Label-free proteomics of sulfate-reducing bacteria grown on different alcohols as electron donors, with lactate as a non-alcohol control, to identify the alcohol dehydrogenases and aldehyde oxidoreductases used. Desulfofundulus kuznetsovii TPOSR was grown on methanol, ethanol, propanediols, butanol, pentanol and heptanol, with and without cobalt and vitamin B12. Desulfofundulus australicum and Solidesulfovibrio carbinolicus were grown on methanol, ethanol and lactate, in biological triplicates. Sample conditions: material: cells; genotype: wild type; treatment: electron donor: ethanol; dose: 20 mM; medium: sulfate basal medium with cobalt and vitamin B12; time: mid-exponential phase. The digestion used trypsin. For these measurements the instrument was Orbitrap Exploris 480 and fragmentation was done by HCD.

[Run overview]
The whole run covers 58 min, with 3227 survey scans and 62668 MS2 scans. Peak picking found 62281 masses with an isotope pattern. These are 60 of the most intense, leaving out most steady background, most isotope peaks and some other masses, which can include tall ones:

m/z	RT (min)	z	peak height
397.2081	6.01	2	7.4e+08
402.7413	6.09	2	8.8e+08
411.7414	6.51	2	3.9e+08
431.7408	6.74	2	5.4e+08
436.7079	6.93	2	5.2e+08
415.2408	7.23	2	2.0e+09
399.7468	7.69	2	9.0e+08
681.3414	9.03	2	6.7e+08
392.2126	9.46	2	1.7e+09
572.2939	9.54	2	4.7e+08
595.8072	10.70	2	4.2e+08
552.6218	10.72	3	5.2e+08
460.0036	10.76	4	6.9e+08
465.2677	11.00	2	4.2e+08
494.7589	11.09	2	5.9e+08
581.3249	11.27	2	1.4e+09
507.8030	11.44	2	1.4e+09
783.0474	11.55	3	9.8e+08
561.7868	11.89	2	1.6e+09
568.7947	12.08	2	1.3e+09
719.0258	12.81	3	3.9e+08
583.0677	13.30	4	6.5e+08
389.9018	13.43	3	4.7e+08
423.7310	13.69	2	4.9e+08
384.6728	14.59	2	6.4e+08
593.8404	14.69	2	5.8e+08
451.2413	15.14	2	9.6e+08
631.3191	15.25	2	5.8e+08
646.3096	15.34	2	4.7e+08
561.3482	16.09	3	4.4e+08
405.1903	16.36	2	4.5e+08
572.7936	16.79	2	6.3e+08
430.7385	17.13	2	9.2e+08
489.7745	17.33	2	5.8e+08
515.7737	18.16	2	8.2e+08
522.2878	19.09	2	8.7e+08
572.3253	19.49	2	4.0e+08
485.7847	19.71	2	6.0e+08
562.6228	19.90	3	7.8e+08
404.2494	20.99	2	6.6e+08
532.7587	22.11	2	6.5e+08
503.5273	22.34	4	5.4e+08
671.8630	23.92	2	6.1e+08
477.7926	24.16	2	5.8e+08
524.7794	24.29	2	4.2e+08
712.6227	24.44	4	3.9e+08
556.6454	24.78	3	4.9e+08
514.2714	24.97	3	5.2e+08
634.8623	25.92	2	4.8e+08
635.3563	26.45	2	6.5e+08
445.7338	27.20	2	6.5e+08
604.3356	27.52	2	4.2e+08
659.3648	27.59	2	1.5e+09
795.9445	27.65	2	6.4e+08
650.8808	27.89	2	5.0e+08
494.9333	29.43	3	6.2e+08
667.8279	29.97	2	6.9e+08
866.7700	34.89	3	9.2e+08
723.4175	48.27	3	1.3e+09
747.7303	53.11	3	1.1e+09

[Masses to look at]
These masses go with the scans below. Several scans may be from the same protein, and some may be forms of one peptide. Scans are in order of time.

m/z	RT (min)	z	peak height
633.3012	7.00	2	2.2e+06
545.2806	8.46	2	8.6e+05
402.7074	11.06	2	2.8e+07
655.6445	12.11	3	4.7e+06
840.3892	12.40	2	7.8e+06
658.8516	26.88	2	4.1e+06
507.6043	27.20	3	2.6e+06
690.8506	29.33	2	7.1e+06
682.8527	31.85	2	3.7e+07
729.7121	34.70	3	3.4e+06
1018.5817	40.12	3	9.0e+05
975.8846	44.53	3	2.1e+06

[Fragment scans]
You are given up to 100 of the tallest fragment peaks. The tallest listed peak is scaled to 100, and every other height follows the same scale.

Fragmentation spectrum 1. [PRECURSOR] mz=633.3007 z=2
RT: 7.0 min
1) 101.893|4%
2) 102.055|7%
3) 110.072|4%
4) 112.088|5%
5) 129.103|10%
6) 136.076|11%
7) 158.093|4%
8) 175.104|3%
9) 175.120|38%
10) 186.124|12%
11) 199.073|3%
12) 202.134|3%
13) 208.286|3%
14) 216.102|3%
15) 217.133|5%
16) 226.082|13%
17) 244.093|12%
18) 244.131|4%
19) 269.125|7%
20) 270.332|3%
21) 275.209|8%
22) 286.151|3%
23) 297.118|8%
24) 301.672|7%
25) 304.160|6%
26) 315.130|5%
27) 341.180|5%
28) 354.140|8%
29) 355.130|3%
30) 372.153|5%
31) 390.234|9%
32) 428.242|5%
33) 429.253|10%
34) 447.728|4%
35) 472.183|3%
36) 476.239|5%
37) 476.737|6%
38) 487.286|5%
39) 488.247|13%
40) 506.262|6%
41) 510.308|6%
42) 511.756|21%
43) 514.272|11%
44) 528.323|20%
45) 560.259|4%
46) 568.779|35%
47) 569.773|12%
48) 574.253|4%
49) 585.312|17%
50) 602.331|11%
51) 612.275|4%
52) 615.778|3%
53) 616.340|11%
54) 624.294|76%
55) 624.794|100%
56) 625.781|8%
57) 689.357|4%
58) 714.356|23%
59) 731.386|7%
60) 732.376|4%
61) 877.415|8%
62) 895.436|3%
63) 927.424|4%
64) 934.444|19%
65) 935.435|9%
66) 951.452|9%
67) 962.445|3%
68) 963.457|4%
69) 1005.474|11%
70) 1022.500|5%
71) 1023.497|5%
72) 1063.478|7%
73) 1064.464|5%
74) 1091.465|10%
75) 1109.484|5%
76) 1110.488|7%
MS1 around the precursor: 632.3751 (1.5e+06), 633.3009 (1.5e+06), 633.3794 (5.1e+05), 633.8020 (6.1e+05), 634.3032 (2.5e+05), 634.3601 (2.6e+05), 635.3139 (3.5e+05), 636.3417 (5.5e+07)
First choice: ENAGYEAARER (99%)
Identified fragments: 175.120 (y1), 304.160 (y2), 602.331 (y5), 301.672 (y5^2), 731.386 (y6), 447.728 (y7^2), 951.452 (y8), 476.239 (y8^2), 1022.500 (y9), 511.756 (y9^2), 568.779 (y10^2), 244.093 (b2), 315.130 (b3), 372.153 (b4), 962.445 (b9), 1091.465 (b10), 158.093 (y1-NH3), 286.151 (y2-H2O), 514.272 (y4-NH3), 585.312 (y5-NH3), 714.356 (y6-NH3), 877.415 (y7-NH3), 934.444 (y8-NH3), 1005.474 (y9-NH3), 560.259 (y10-NH3^2), 226.082 (b2-H2O), 297.118 (b3-H2O), 354.140 (b4-H2O), 355.130 (b4-NH3), 102.055 (a1), 216.102 (a2), 1063.478 (a10), 624.294 (precursor-H2O^2), 624.794 (precursor-NH3^2), 112.088 (imm R-NH3), 136.076 (imm Y), 1023.497 (y9 isotope)

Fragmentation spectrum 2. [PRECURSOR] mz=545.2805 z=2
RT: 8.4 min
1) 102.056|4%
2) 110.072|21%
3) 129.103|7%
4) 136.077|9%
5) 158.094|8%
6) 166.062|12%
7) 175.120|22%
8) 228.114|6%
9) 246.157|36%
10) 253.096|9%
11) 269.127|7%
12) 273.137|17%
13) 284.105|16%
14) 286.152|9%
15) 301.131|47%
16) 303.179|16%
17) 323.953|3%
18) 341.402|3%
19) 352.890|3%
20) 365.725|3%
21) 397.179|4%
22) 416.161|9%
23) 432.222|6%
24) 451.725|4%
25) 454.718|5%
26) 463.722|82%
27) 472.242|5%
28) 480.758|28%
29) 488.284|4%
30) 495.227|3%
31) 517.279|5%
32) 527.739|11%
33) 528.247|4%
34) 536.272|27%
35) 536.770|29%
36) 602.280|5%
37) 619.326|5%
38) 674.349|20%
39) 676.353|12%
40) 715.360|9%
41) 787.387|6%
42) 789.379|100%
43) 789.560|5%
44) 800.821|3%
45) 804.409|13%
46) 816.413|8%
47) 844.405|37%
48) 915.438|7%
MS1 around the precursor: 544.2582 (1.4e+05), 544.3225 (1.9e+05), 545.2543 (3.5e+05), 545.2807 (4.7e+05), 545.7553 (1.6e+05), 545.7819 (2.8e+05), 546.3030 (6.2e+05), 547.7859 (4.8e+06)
First choice: ERQGMLEAR (99%)
Identified fragments: 175.120 (y1), 246.157 (y2), 488.284 (y4), 619.326 (y5), 676.353 (y6), 804.409 (y7), 480.758 (y8^2), 286.152 (b2), 602.280 (b5), 715.360 (b6), 844.405 (b7), 915.438 (b8), 158.094 (y1-NH3), 787.387 (y7-NH3), 472.242 (y8-NH3^2), 269.127 (b2-NH3), 102.056 (a1), 536.272 (precursor-H2O^2), 536.770 (precursor-NH3^2)

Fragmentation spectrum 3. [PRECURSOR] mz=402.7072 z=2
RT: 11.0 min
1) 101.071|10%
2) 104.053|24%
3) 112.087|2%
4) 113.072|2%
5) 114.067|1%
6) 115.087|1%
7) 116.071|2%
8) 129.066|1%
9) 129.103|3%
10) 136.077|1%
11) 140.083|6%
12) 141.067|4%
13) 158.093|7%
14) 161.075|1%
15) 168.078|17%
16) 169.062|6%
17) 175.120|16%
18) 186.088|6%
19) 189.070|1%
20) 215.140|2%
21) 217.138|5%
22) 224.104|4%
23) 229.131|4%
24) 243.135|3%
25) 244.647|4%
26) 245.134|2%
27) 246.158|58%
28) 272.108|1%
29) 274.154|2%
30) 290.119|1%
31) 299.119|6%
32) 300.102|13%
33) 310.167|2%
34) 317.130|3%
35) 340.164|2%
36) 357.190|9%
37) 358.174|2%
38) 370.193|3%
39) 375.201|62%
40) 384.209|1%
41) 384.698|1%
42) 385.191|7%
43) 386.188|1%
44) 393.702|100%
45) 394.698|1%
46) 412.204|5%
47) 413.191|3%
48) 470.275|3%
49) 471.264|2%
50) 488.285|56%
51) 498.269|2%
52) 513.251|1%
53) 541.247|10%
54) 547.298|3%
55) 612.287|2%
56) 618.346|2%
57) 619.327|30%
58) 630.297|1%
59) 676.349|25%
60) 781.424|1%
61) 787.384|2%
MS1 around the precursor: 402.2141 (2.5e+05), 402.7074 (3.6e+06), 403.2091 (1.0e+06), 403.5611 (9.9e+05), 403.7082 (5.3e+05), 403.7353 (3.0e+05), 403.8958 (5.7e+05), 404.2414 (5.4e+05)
Compared with scan 2, the neutral mass is about 285.15 Da lighter. Recurring here: scan 2's y1, y2, y4, y5 and y6. Shifted by that mass: that scan's b5 to 317.130 (b3 here), b8 to 630.297 (b6 here).
First choice: QGMLEAR (99%)
Identified fragments: 175.120 (y1), 246.158 (y2), 375.201 (y3), 488.285 (y4), 244.647 (y4^2), 619.327 (y5), 310.167 (y5^2), 676.349 (y6), 186.088 (b2), 317.130 (b3), 630.297 (b6), 229.131 (y2-NH3), 357.190 (y3-H2O), 358.174 (y3-NH3), 470.275 (y4-H2O), 168.078 (b2-H2O), 169.062 (b2-NH3), 299.119 (b3-H2O), 300.102 (b3-NH3), 412.204 (b4-H2O), 413.191 (b4-NH3), 541.247 (b5-H2O), 612.287 (b6-H2O), 101.071 (a1), 158.093 (a2), 393.702 (precursor-H2O^2), 161.075 (internal-GM-CO), 189.070 (internal-GM), 215.140 (internal-LE-CO), 217.138 (internal-ML-CO), 243.135 (internal-LE), 245.134 (internal-ML), 104.053 (imm M), 112.087 (imm R-NH3)

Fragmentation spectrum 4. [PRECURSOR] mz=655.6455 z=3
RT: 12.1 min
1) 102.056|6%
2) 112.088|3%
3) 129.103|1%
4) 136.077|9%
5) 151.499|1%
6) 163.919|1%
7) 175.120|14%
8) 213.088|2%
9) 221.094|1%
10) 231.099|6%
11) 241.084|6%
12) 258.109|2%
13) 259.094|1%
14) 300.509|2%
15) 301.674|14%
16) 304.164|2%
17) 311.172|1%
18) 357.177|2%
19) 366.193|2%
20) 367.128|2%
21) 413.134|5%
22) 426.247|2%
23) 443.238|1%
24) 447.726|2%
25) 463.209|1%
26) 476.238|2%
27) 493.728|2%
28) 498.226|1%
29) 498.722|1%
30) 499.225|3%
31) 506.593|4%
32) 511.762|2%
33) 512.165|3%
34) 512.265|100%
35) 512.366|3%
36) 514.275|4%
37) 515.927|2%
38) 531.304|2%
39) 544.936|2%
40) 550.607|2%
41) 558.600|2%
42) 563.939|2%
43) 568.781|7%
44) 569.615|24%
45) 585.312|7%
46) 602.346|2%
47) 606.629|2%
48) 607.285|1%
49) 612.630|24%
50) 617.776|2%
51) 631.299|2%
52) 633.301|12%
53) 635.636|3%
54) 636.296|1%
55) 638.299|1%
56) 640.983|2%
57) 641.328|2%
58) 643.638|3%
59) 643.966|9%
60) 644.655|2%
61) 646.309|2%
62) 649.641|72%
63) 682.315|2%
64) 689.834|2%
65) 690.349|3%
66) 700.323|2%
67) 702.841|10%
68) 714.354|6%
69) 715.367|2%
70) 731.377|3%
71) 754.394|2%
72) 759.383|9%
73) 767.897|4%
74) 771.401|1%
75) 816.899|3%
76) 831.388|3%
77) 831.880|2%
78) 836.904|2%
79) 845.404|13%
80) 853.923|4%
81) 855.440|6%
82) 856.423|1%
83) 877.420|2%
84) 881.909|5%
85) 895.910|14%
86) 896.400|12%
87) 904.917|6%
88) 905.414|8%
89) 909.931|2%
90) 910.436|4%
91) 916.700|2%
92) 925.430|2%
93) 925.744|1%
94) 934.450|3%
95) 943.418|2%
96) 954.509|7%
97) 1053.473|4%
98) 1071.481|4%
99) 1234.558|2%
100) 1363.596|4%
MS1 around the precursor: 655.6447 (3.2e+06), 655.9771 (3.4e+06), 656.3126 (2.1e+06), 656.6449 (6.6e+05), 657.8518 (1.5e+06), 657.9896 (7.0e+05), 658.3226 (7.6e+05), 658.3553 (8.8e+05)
Relative to scan 1, this peptide measures about 699.33 Da heavier. The peaks in common include scan 1's y2, y5, y5^2, y6, y7^2, y8^2, y9^2 and y10^2. Shifted by that mass: scan 1's b2 to 943.418 (b8 here), b4 to 1071.481 (b10 here).
First choice: EEGDLRENAGYEAARER (99%)
Identified fragments: 175.120 (y1), 304.164 (y2), 531.304 (y4), 602.346 (y5), 301.674 (y5^2), 731.377 (y6), 366.193 (y6^2), 447.726 (y7^2), 476.238 (y8^2), 511.762 (y9^2), 568.781 (y10^2), 633.301 (y11^2), 767.897 (y13^2), 550.607 (y14^3), 853.923 (y15^2), 569.615 (y15^3), 612.630 (y16^3), 259.094 (b2), 700.323 (b6), 943.418 (b8), 1071.481 (b10), 1234.558 (b11), 617.776 (b11^2), 1363.596 (b12), 831.388 (b15^2), 895.910 (b16^2), 443.238 (y3-NH3), 514.275 (y4-NH3), 585.312 (y5-NH3), 714.354 (y6-NH3), 877.420 (y7-NH3), 934.450 (y8-NH3), 702.841 (y12-NH3^2), 759.383 (y13-NH3^2), 816.899 (y14-NH3^2), 845.404 (y15-NH3^2), 909.931 (y16-NH3^2), 241.084 (b2-H2O), 413.134 (b4-H2O), 682.315 (b6-H2O), 463.209 (b8-H2O^2), 498.722 (b9-H2O^2), 499.225 (b9-NH3^2), 1053.473 (b10-H2O), 102.056 (a1), 231.099 (a2), 649.641 (precursor-H2O^3), 221.094 (internal-GY), 112.088 (imm R-NH3), 136.077 (imm Y), 910.436 (y16-NH3^2 isotope)

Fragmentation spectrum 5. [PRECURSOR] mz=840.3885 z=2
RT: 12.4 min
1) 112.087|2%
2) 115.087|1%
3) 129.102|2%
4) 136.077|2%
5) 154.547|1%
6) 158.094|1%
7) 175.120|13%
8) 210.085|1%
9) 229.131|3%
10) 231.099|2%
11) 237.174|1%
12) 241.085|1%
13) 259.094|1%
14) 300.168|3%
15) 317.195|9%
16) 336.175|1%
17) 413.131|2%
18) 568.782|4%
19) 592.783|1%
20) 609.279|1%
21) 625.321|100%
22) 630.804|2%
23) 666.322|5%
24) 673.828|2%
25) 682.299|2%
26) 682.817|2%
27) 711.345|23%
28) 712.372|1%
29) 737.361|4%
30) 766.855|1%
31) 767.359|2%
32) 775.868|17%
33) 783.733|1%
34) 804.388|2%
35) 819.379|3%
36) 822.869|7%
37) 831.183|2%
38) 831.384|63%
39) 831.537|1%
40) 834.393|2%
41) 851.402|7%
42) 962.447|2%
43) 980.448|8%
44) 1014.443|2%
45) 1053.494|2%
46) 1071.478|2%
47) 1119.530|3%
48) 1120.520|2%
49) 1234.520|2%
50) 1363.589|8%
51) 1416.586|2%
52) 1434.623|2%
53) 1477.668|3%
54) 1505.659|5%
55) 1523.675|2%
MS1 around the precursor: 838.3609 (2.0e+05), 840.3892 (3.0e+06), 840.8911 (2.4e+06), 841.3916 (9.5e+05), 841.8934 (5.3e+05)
Compared with scan 4, the neutral mass is about 285.15 Da lighter. Shared peaks include scan 4's b2, b10, b12 and y1. Moved by the same mass, divided by the ion's charge: that scan's y5 to 317.195 (y3 here), y13^2 to 625.321 (y11^2 here), y15^2 to 711.345 (y13^2 here).
First choice: EEGDLRENAGYEAAR (99%)
Identified fragments: 175.120 (y1), 317.195 (y3), 666.322 (y6), 737.361 (y7), 851.402 (y8), 980.448 (y9), 568.782 (y10^2), 625.321 (y11^2), 711.345 (y13^2), 775.868 (y14^2), 259.094 (b2), 1014.443 (b9), 1071.478 (b10), 1363.589 (b12), 682.299 (b12^2), 1434.623 (b13), 1505.659 (b14), 158.094 (y1-NH3), 229.131 (y2-NH3), 300.168 (y3-NH3), 962.447 (y9-H2O), 1119.530 (y10-NH3), 673.828 (y12-H2O^2), 766.855 (y14-H2O^2), 767.359 (y14-NH3^2), 241.085 (b2-H2O), 413.131 (b4-H2O), 231.099 (a2), 1477.668 (a14), 831.384 (precursor-H2O^2), 112.087 (imm R-NH3), 136.077 (imm Y)

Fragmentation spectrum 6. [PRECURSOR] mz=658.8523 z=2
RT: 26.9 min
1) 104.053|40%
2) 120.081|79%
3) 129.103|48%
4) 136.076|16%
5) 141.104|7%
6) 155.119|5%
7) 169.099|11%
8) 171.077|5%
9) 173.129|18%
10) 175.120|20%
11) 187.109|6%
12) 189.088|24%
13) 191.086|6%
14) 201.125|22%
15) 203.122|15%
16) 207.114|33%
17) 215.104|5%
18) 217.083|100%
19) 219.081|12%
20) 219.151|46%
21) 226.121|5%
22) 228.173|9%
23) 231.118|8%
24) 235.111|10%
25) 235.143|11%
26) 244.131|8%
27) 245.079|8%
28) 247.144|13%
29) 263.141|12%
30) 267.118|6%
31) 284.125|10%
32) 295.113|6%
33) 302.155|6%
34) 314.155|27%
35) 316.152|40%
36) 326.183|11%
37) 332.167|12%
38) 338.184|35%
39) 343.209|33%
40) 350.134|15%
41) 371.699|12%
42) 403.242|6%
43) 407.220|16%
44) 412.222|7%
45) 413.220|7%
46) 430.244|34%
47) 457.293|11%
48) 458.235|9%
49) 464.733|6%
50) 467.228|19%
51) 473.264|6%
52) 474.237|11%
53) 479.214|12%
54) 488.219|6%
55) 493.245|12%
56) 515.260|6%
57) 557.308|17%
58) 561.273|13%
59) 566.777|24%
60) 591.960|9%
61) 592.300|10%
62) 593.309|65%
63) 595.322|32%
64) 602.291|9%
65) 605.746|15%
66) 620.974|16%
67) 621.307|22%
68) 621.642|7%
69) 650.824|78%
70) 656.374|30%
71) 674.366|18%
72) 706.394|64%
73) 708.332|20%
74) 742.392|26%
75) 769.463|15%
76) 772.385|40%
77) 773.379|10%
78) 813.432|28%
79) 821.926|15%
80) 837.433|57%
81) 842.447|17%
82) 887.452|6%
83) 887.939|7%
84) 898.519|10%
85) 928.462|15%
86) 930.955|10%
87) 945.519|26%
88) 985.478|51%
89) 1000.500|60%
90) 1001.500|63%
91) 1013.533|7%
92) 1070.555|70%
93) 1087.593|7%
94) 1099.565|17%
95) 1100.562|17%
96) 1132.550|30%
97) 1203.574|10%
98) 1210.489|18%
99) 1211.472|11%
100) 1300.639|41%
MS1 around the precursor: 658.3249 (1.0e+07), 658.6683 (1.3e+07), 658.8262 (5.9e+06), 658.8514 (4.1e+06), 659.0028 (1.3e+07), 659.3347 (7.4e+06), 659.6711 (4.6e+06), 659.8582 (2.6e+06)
First choice: FVGDEIVVDAPR (99%)
Identified fragments: 175.120 (y1), 343.209 (y3), 458.235 (y4), 557.308 (y5), 656.374 (y6), 769.463 (y7), 1013.533 (y9), 1070.555 (y10), 247.144 (b2), 326.183 (y3-NH3), 219.151 (a2), 120.081 (imm F)
Apparently also in the isolation window: LSMVKDPAFGDAFKEYR, charge 3, m/z 658.67; its peaks: 201.125 (b2), 332.167 (b3), 338.184 (y2), 467.228 (y3), 595.322 (y4), 742.392 (y5), 813.432 (y6), 842.447 (b8), 928.462 (y7), 985.478 (y8), 1132.550 (y9), 1300.639 (y11)

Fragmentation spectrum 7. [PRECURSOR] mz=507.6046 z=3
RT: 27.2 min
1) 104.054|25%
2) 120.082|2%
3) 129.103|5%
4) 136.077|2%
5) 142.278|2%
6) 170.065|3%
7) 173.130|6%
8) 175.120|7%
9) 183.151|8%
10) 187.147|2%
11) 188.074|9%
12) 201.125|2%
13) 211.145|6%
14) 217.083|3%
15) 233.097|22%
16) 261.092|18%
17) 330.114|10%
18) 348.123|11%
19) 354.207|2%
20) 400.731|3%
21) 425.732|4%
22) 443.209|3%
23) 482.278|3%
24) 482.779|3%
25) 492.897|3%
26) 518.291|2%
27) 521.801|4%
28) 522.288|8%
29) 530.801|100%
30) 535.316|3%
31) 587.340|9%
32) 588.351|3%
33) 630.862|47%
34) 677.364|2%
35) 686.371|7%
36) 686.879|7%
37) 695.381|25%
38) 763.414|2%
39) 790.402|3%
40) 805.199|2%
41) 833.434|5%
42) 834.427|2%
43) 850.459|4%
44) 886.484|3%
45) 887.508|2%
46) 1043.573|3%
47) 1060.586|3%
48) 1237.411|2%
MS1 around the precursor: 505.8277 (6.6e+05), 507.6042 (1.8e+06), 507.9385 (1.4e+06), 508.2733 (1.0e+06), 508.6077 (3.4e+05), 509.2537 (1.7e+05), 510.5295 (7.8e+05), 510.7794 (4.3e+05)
First choice: MESIPISVEGFRR (99%)
Identified fragments: 175.120 (y1), 535.316 (y4), 763.414 (y6), 850.459 (y7), 425.732 (y7^2), 482.278 (y8^2), 1060.586 (y9), 530.801 (y9^2), 587.340 (y10^2), 630.862 (y11^2), 695.381 (y12^2), 261.092 (b2), 348.123 (b3), 518.291 (y4-NH3), 833.434 (y7-NH3), 1043.573 (y9-NH3), 521.801 (y9-H2O^2), 522.288 (y9-NH3^2), 686.371 (y12-H2O^2), 686.879 (y12-NH3^2), 330.114 (b3-H2O), 233.097 (a2), 173.130 (internal-SI-CO), 183.151 (internal-IP-CO), 201.125 (internal-SI), 211.145 (internal-IP), 217.083 (internal-ES), 104.054 (imm M), 120.082 (imm F), 482.779 (y8^2 isotope)

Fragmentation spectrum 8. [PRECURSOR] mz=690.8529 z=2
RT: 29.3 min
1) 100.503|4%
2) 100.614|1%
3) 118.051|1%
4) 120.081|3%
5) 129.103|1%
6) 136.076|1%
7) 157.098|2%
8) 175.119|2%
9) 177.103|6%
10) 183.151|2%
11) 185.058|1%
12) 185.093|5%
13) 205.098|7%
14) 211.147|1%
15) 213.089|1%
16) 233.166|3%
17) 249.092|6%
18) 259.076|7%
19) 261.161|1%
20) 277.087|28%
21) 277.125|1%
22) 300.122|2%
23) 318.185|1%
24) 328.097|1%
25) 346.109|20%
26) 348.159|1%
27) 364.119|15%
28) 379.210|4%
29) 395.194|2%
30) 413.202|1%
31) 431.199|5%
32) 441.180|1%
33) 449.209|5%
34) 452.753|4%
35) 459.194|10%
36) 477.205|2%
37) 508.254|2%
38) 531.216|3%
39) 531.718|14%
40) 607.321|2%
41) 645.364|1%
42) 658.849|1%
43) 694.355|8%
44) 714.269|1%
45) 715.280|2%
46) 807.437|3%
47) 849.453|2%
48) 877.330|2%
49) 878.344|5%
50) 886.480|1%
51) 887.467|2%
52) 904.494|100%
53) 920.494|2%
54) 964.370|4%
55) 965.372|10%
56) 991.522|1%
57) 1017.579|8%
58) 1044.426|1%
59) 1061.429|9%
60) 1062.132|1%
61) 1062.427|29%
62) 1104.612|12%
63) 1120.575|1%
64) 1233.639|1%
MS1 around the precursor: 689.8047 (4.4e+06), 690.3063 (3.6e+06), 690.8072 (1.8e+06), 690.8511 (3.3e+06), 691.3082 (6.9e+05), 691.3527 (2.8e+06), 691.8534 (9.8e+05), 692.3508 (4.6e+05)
First choice: M[Oxidation]ESIPISVEGFR (99%)
Identified fragments: 175.119 (y1), 379.210 (y3), 508.254 (y4), 607.321 (y5), 694.355 (y6), 807.437 (y7), 904.494 (y8), 452.753 (y8^2), 1017.579 (y9), 1104.612 (y10), 277.087 (b2), 364.119 (b3), 477.205 (b4), 886.480 (y8-H2O), 887.467 (y8-NH3), 213.089 (b2-CH4SO), 259.076 (b2-H2O), 300.122 (b3-CH4SO), 346.109 (b3-H2O), 413.202 (b4-CH4SO), 459.194 (b4-H2O), 249.092 (a2), 449.209 (a4), 658.849 (precursor-CH4SO^2), 177.103 (internal-GF-CO), 183.151 (internal-IP-CO), 205.098 (internal-GF), 211.147 (internal-IP), 120.081 (imm F)
Apparently also in the isolation window: LFEAAGFGDVVQK, charge 2, m/z 690.87; its peaks: 261.161 (b2), 645.364 (y6), 849.453 (y8), 920.494 (y9), 991.522 (y10), 1120.575 (y11)

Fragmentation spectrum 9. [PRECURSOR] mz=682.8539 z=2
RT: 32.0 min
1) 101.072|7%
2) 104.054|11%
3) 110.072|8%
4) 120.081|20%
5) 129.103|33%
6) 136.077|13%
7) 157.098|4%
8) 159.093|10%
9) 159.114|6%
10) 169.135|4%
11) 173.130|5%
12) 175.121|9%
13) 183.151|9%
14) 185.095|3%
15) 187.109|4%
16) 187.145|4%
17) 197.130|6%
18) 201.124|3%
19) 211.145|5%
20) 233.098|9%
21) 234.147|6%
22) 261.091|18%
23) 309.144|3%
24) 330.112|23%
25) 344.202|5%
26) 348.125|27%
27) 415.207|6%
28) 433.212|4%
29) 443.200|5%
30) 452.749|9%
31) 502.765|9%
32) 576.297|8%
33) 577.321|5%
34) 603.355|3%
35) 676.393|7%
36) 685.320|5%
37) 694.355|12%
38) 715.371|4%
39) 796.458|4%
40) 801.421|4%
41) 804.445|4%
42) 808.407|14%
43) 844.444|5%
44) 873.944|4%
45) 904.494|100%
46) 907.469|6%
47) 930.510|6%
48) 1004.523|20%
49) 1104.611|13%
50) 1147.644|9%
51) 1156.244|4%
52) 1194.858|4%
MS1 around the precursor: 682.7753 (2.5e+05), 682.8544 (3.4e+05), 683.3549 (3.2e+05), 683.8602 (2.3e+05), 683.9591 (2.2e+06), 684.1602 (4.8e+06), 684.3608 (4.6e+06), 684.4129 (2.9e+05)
Compared with scan 8, the neutral mass is about 16.00 Da lighter. Recurring here: scan 8's y1, y6, y8, y8^2 and y10. Shifted by that mass: scan 8's b2 to 261.091, b3 to 348.125.
First choice: MESIPISVEGFR (90%)
Identified fragments: 175.121 (y1), 694.355 (y6), 904.494 (y8), 452.749 (y8^2), 1104.611 (y10), 261.091 (b2), 348.125 (b3), 330.112 (b3-H2O), 443.200 (b4-H2O), 233.098 (a2), 159.114 (internal-SV-CO), 173.130 (internal-SI-CO), 183.151 (internal-IP-CO), 187.109 (internal-SV), 201.124 (internal-SI), 211.145 (internal-IP), 433.212 (internal-VEGF), 104.054 (imm M), 120.081 (imm F)

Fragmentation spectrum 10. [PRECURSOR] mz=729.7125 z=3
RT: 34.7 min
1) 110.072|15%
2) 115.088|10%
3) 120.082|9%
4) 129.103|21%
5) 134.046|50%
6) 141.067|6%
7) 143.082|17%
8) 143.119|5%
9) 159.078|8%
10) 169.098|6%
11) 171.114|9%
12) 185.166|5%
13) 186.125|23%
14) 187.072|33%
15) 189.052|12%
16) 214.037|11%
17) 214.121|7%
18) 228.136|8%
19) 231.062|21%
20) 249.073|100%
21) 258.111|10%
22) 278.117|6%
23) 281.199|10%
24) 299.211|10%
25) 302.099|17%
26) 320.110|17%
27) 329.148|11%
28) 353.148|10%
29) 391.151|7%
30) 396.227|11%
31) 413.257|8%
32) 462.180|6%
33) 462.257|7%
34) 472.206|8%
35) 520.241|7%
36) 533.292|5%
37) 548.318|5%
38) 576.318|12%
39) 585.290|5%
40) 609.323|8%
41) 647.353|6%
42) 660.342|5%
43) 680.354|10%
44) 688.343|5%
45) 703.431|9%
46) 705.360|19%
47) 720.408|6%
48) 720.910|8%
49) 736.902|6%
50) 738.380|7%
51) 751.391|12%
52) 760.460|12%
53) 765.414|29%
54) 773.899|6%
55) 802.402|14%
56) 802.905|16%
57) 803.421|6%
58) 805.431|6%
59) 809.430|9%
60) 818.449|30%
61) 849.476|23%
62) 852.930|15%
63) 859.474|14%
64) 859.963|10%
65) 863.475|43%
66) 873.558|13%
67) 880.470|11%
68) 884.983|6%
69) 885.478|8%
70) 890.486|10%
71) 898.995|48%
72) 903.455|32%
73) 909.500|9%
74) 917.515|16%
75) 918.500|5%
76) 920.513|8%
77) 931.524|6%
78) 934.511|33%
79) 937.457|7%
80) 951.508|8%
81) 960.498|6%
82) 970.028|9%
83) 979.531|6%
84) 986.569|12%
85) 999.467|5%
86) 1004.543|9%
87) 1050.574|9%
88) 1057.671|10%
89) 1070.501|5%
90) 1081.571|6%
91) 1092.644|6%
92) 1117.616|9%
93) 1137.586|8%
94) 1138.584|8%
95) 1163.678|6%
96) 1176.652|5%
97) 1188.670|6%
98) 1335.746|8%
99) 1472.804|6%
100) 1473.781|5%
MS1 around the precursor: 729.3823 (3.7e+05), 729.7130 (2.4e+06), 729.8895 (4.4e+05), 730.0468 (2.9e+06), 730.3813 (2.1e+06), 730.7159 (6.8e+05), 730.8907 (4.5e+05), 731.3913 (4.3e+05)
First choice: GKINYEIVSIAFHGPVAAADD (99%)
Identified fragments: 134.046 (y1), 249.073 (y2), 320.110 (y3), 391.151 (y4), 462.180 (y5), 999.467 (y10), 1070.501 (y11), 186.125 (b2), 299.211 (b3), 413.257 (b4), 576.318 (b5), 705.360 (b6), 818.449 (b7), 917.515 (b8), 1004.543 (b9), 1117.616 (b10), 1188.670 (b11), 1335.746 (b12), 1472.804 (b13), 736.902 (b13^2), 765.414 (b14^2), 863.475 (b16^2), 898.995 (b17^2), 934.511 (b18^2), 970.028 (b19^2), 231.062 (y2-H2O), 302.099 (y3-H2O), 169.098 (b2-NH3), 281.199 (b3-H2O), 396.227 (b4-NH3), 688.343 (b6-NH3), 805.431 (b15-NH3^2), 890.486 (b17-NH3^2), 115.088 (internal-AA-CO), 143.082 (internal-AA), 143.119 (internal-VA-CO), 159.078 (internal-AD-CO), 171.114 (internal-VA), 187.072 (internal-AD), 214.121 (internal-AAA), 228.136 (internal-IN), 258.111 (internal-AAD), 278.117 (internal-NY), 329.148 (internal-AAAD), 520.241 (internal-INYE), 110.072 (imm H), 120.082 (imm F)

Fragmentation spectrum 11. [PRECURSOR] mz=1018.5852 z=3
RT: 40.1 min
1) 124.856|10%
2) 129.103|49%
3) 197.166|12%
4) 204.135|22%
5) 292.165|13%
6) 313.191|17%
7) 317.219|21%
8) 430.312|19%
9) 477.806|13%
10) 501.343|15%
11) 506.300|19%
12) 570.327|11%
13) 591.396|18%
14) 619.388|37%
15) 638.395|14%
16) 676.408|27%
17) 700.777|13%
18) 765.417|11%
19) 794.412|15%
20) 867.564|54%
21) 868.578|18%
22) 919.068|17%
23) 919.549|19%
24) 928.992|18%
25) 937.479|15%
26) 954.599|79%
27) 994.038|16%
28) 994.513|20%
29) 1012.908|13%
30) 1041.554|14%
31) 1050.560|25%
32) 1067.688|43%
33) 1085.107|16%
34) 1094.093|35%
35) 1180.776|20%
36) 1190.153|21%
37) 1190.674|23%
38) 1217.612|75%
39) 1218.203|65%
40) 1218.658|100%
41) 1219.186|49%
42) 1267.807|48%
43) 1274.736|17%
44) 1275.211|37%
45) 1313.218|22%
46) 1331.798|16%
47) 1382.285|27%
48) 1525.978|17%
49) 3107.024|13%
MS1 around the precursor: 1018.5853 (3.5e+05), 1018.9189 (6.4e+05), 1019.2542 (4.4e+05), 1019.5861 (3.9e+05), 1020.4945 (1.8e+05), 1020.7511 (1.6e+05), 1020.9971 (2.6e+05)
First choice: KYTLLGPDEAEPSKGSISLLSPVGLALLGK (90%)
Identified fragments: 204.135 (y2), 317.219 (y3), 430.312 (y4), 501.343 (y5), 867.564 (y9), 954.599 (y10), 477.806 (y10^2), 1067.688 (y11), 1180.776 (y12), 1267.807 (y13), 919.068 (y19^2), 1274.736 (y26^2), 292.165 (b2), 506.300 (b4), 619.388 (b5), 676.408 (b6), 1217.612 (b11), 937.479 (b18^2), 994.038 (b19^2), 1050.560 (b20^2), 1094.093 (b21^2), 129.103 (y1-H2O), 1041.554 (b20-H2O^2), 1012.908 (precursor-NH3^3), 313.191 (internal-PSK), 570.327 (internal-PSKGSI)

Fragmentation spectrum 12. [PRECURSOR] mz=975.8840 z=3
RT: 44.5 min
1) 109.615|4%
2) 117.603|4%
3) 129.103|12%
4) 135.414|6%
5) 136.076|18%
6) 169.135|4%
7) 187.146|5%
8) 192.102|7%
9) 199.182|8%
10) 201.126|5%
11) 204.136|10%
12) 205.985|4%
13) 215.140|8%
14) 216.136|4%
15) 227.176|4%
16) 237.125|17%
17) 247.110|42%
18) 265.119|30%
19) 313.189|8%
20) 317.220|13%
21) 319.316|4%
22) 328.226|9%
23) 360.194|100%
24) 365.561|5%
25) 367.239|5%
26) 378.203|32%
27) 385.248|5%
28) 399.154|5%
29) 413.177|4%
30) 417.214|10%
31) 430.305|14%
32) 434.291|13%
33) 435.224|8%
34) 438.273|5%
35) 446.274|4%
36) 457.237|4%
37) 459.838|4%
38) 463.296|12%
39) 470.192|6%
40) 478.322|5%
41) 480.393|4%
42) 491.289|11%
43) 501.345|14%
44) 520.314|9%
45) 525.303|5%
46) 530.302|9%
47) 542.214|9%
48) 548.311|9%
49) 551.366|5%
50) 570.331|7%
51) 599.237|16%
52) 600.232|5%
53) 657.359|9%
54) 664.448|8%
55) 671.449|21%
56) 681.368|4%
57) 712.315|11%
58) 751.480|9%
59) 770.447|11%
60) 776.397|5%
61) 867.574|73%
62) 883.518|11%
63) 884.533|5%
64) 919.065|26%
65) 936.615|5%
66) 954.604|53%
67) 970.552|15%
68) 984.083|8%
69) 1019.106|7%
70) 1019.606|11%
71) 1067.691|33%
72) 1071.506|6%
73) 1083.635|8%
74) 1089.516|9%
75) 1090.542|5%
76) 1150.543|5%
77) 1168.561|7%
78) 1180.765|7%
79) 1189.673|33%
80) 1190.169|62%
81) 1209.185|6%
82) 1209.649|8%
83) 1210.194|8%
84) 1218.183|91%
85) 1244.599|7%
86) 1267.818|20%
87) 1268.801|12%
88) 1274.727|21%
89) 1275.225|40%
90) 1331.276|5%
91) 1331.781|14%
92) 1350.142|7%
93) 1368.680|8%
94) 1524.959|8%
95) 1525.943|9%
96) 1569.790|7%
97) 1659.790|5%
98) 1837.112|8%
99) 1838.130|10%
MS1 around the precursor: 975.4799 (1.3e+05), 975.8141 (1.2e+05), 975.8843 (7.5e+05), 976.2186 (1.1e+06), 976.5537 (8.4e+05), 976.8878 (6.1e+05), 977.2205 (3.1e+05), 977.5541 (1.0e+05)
Compared with scan 11, this peptide measures about 128.10 Da lighter. Recurring here: that scan's y5, y9, y10, y11, y12, y13, y19^2 and y26^2. Shifted by that mass: scan 11's b4 to 378.203 (b3 here), b5 to 491.289 (b4 here), b6 to 548.311 (b5 here), b11 to 1089.516 (b10 here).
First choice: YTLLGPDEAEPSKGSISLLSPVGLALLGK (99%)
Identified fragments: 204.136 (y2), 317.220 (y3), 430.305 (y4), 501.345 (y5), 671.449 (y7), 867.574 (y9), 434.291 (y9^2), 954.604 (y10), 1067.691 (y11), 1180.765 (y12), 1267.818 (y13), 1524.959 (y16), 1837.112 (y19), 919.065 (y19^2), 1019.106 (y21^2), 1083.635 (y22^2), 1189.673 (y24^2), 1218.183 (y25^2), 1274.727 (y26^2), 1331.276 (y27^2), 265.119 (b2), 378.203 (b3), 491.289 (b4), 548.311 (b5), 1089.516 (b10), 129.103 (y1-H2O), 1209.185 (y25-H2O^2), 247.110 (b2-H2O), 360.194 (b3-H2O), 530.302 (b5-H2O), 1071.506 (b10-H2O), 1168.561 (b11-H2O), 237.125 (a2), 463.296 (a4), 520.314 (a5), 187.146 (internal-TL-CO), 199.182 (internal-LL-CO), 201.126 (internal-SI), 215.140 (internal-TL), 216.136 (internal-SK), 227.176 (internal-LL), 313.189 (internal-PSK), 328.226 (internal-TLL), 367.239 (internal-PVGL), 385.248 (internal-TLLG), 399.154 (internal-GPDE), 438.273 (internal-PVGLA), 542.214 (internal-PDEAE), 570.331 (internal-PSKGSI), 136.076 (imm Y), 1019.606 (y21^2 isotope), 1190.169 (y24^2 isotope), 1275.225 (y26^2 isotope), 1331.781 (y27^2 isotope), 1838.130 (y19 isotope)

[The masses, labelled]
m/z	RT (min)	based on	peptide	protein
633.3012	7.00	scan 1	ENAGYEAARER	greA
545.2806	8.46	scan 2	ERQGMLEAR	greA
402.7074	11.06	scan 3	QGMLEAR	greA
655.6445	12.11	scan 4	EEGDLRENAGYEAARER	greA
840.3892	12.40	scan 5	EEGDLRENAGYEAAR	greA
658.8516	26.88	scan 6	FVGDEIVVDAPR	greA
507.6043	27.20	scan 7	MESIPISVEGFRR	greA
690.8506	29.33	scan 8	M[Oxidation]ESIPISVEGFR	greA
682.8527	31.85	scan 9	MESIPISVEGFR	greA
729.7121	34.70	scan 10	GKINYEIVSIAFHGPVAAADD	greA
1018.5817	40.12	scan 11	KYTLLGPDEAEPSKGSISLLSPVGLALLGK	greA
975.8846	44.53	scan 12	YTLLGPDEAEPSKGSISLLSPVGLALLGK	greA

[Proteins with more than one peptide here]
- Scans 1, 2, 3, 4, 5, 6, 7, 8, 9, 10, 11 and 12: 11 peptides of Transcription elongation factor GreA (greA, A0A4P6HQN0, Solidesulfovibrio carbinolicus). These scans cover residues 1-13, 37-60 and 102-164 of its 164 residues.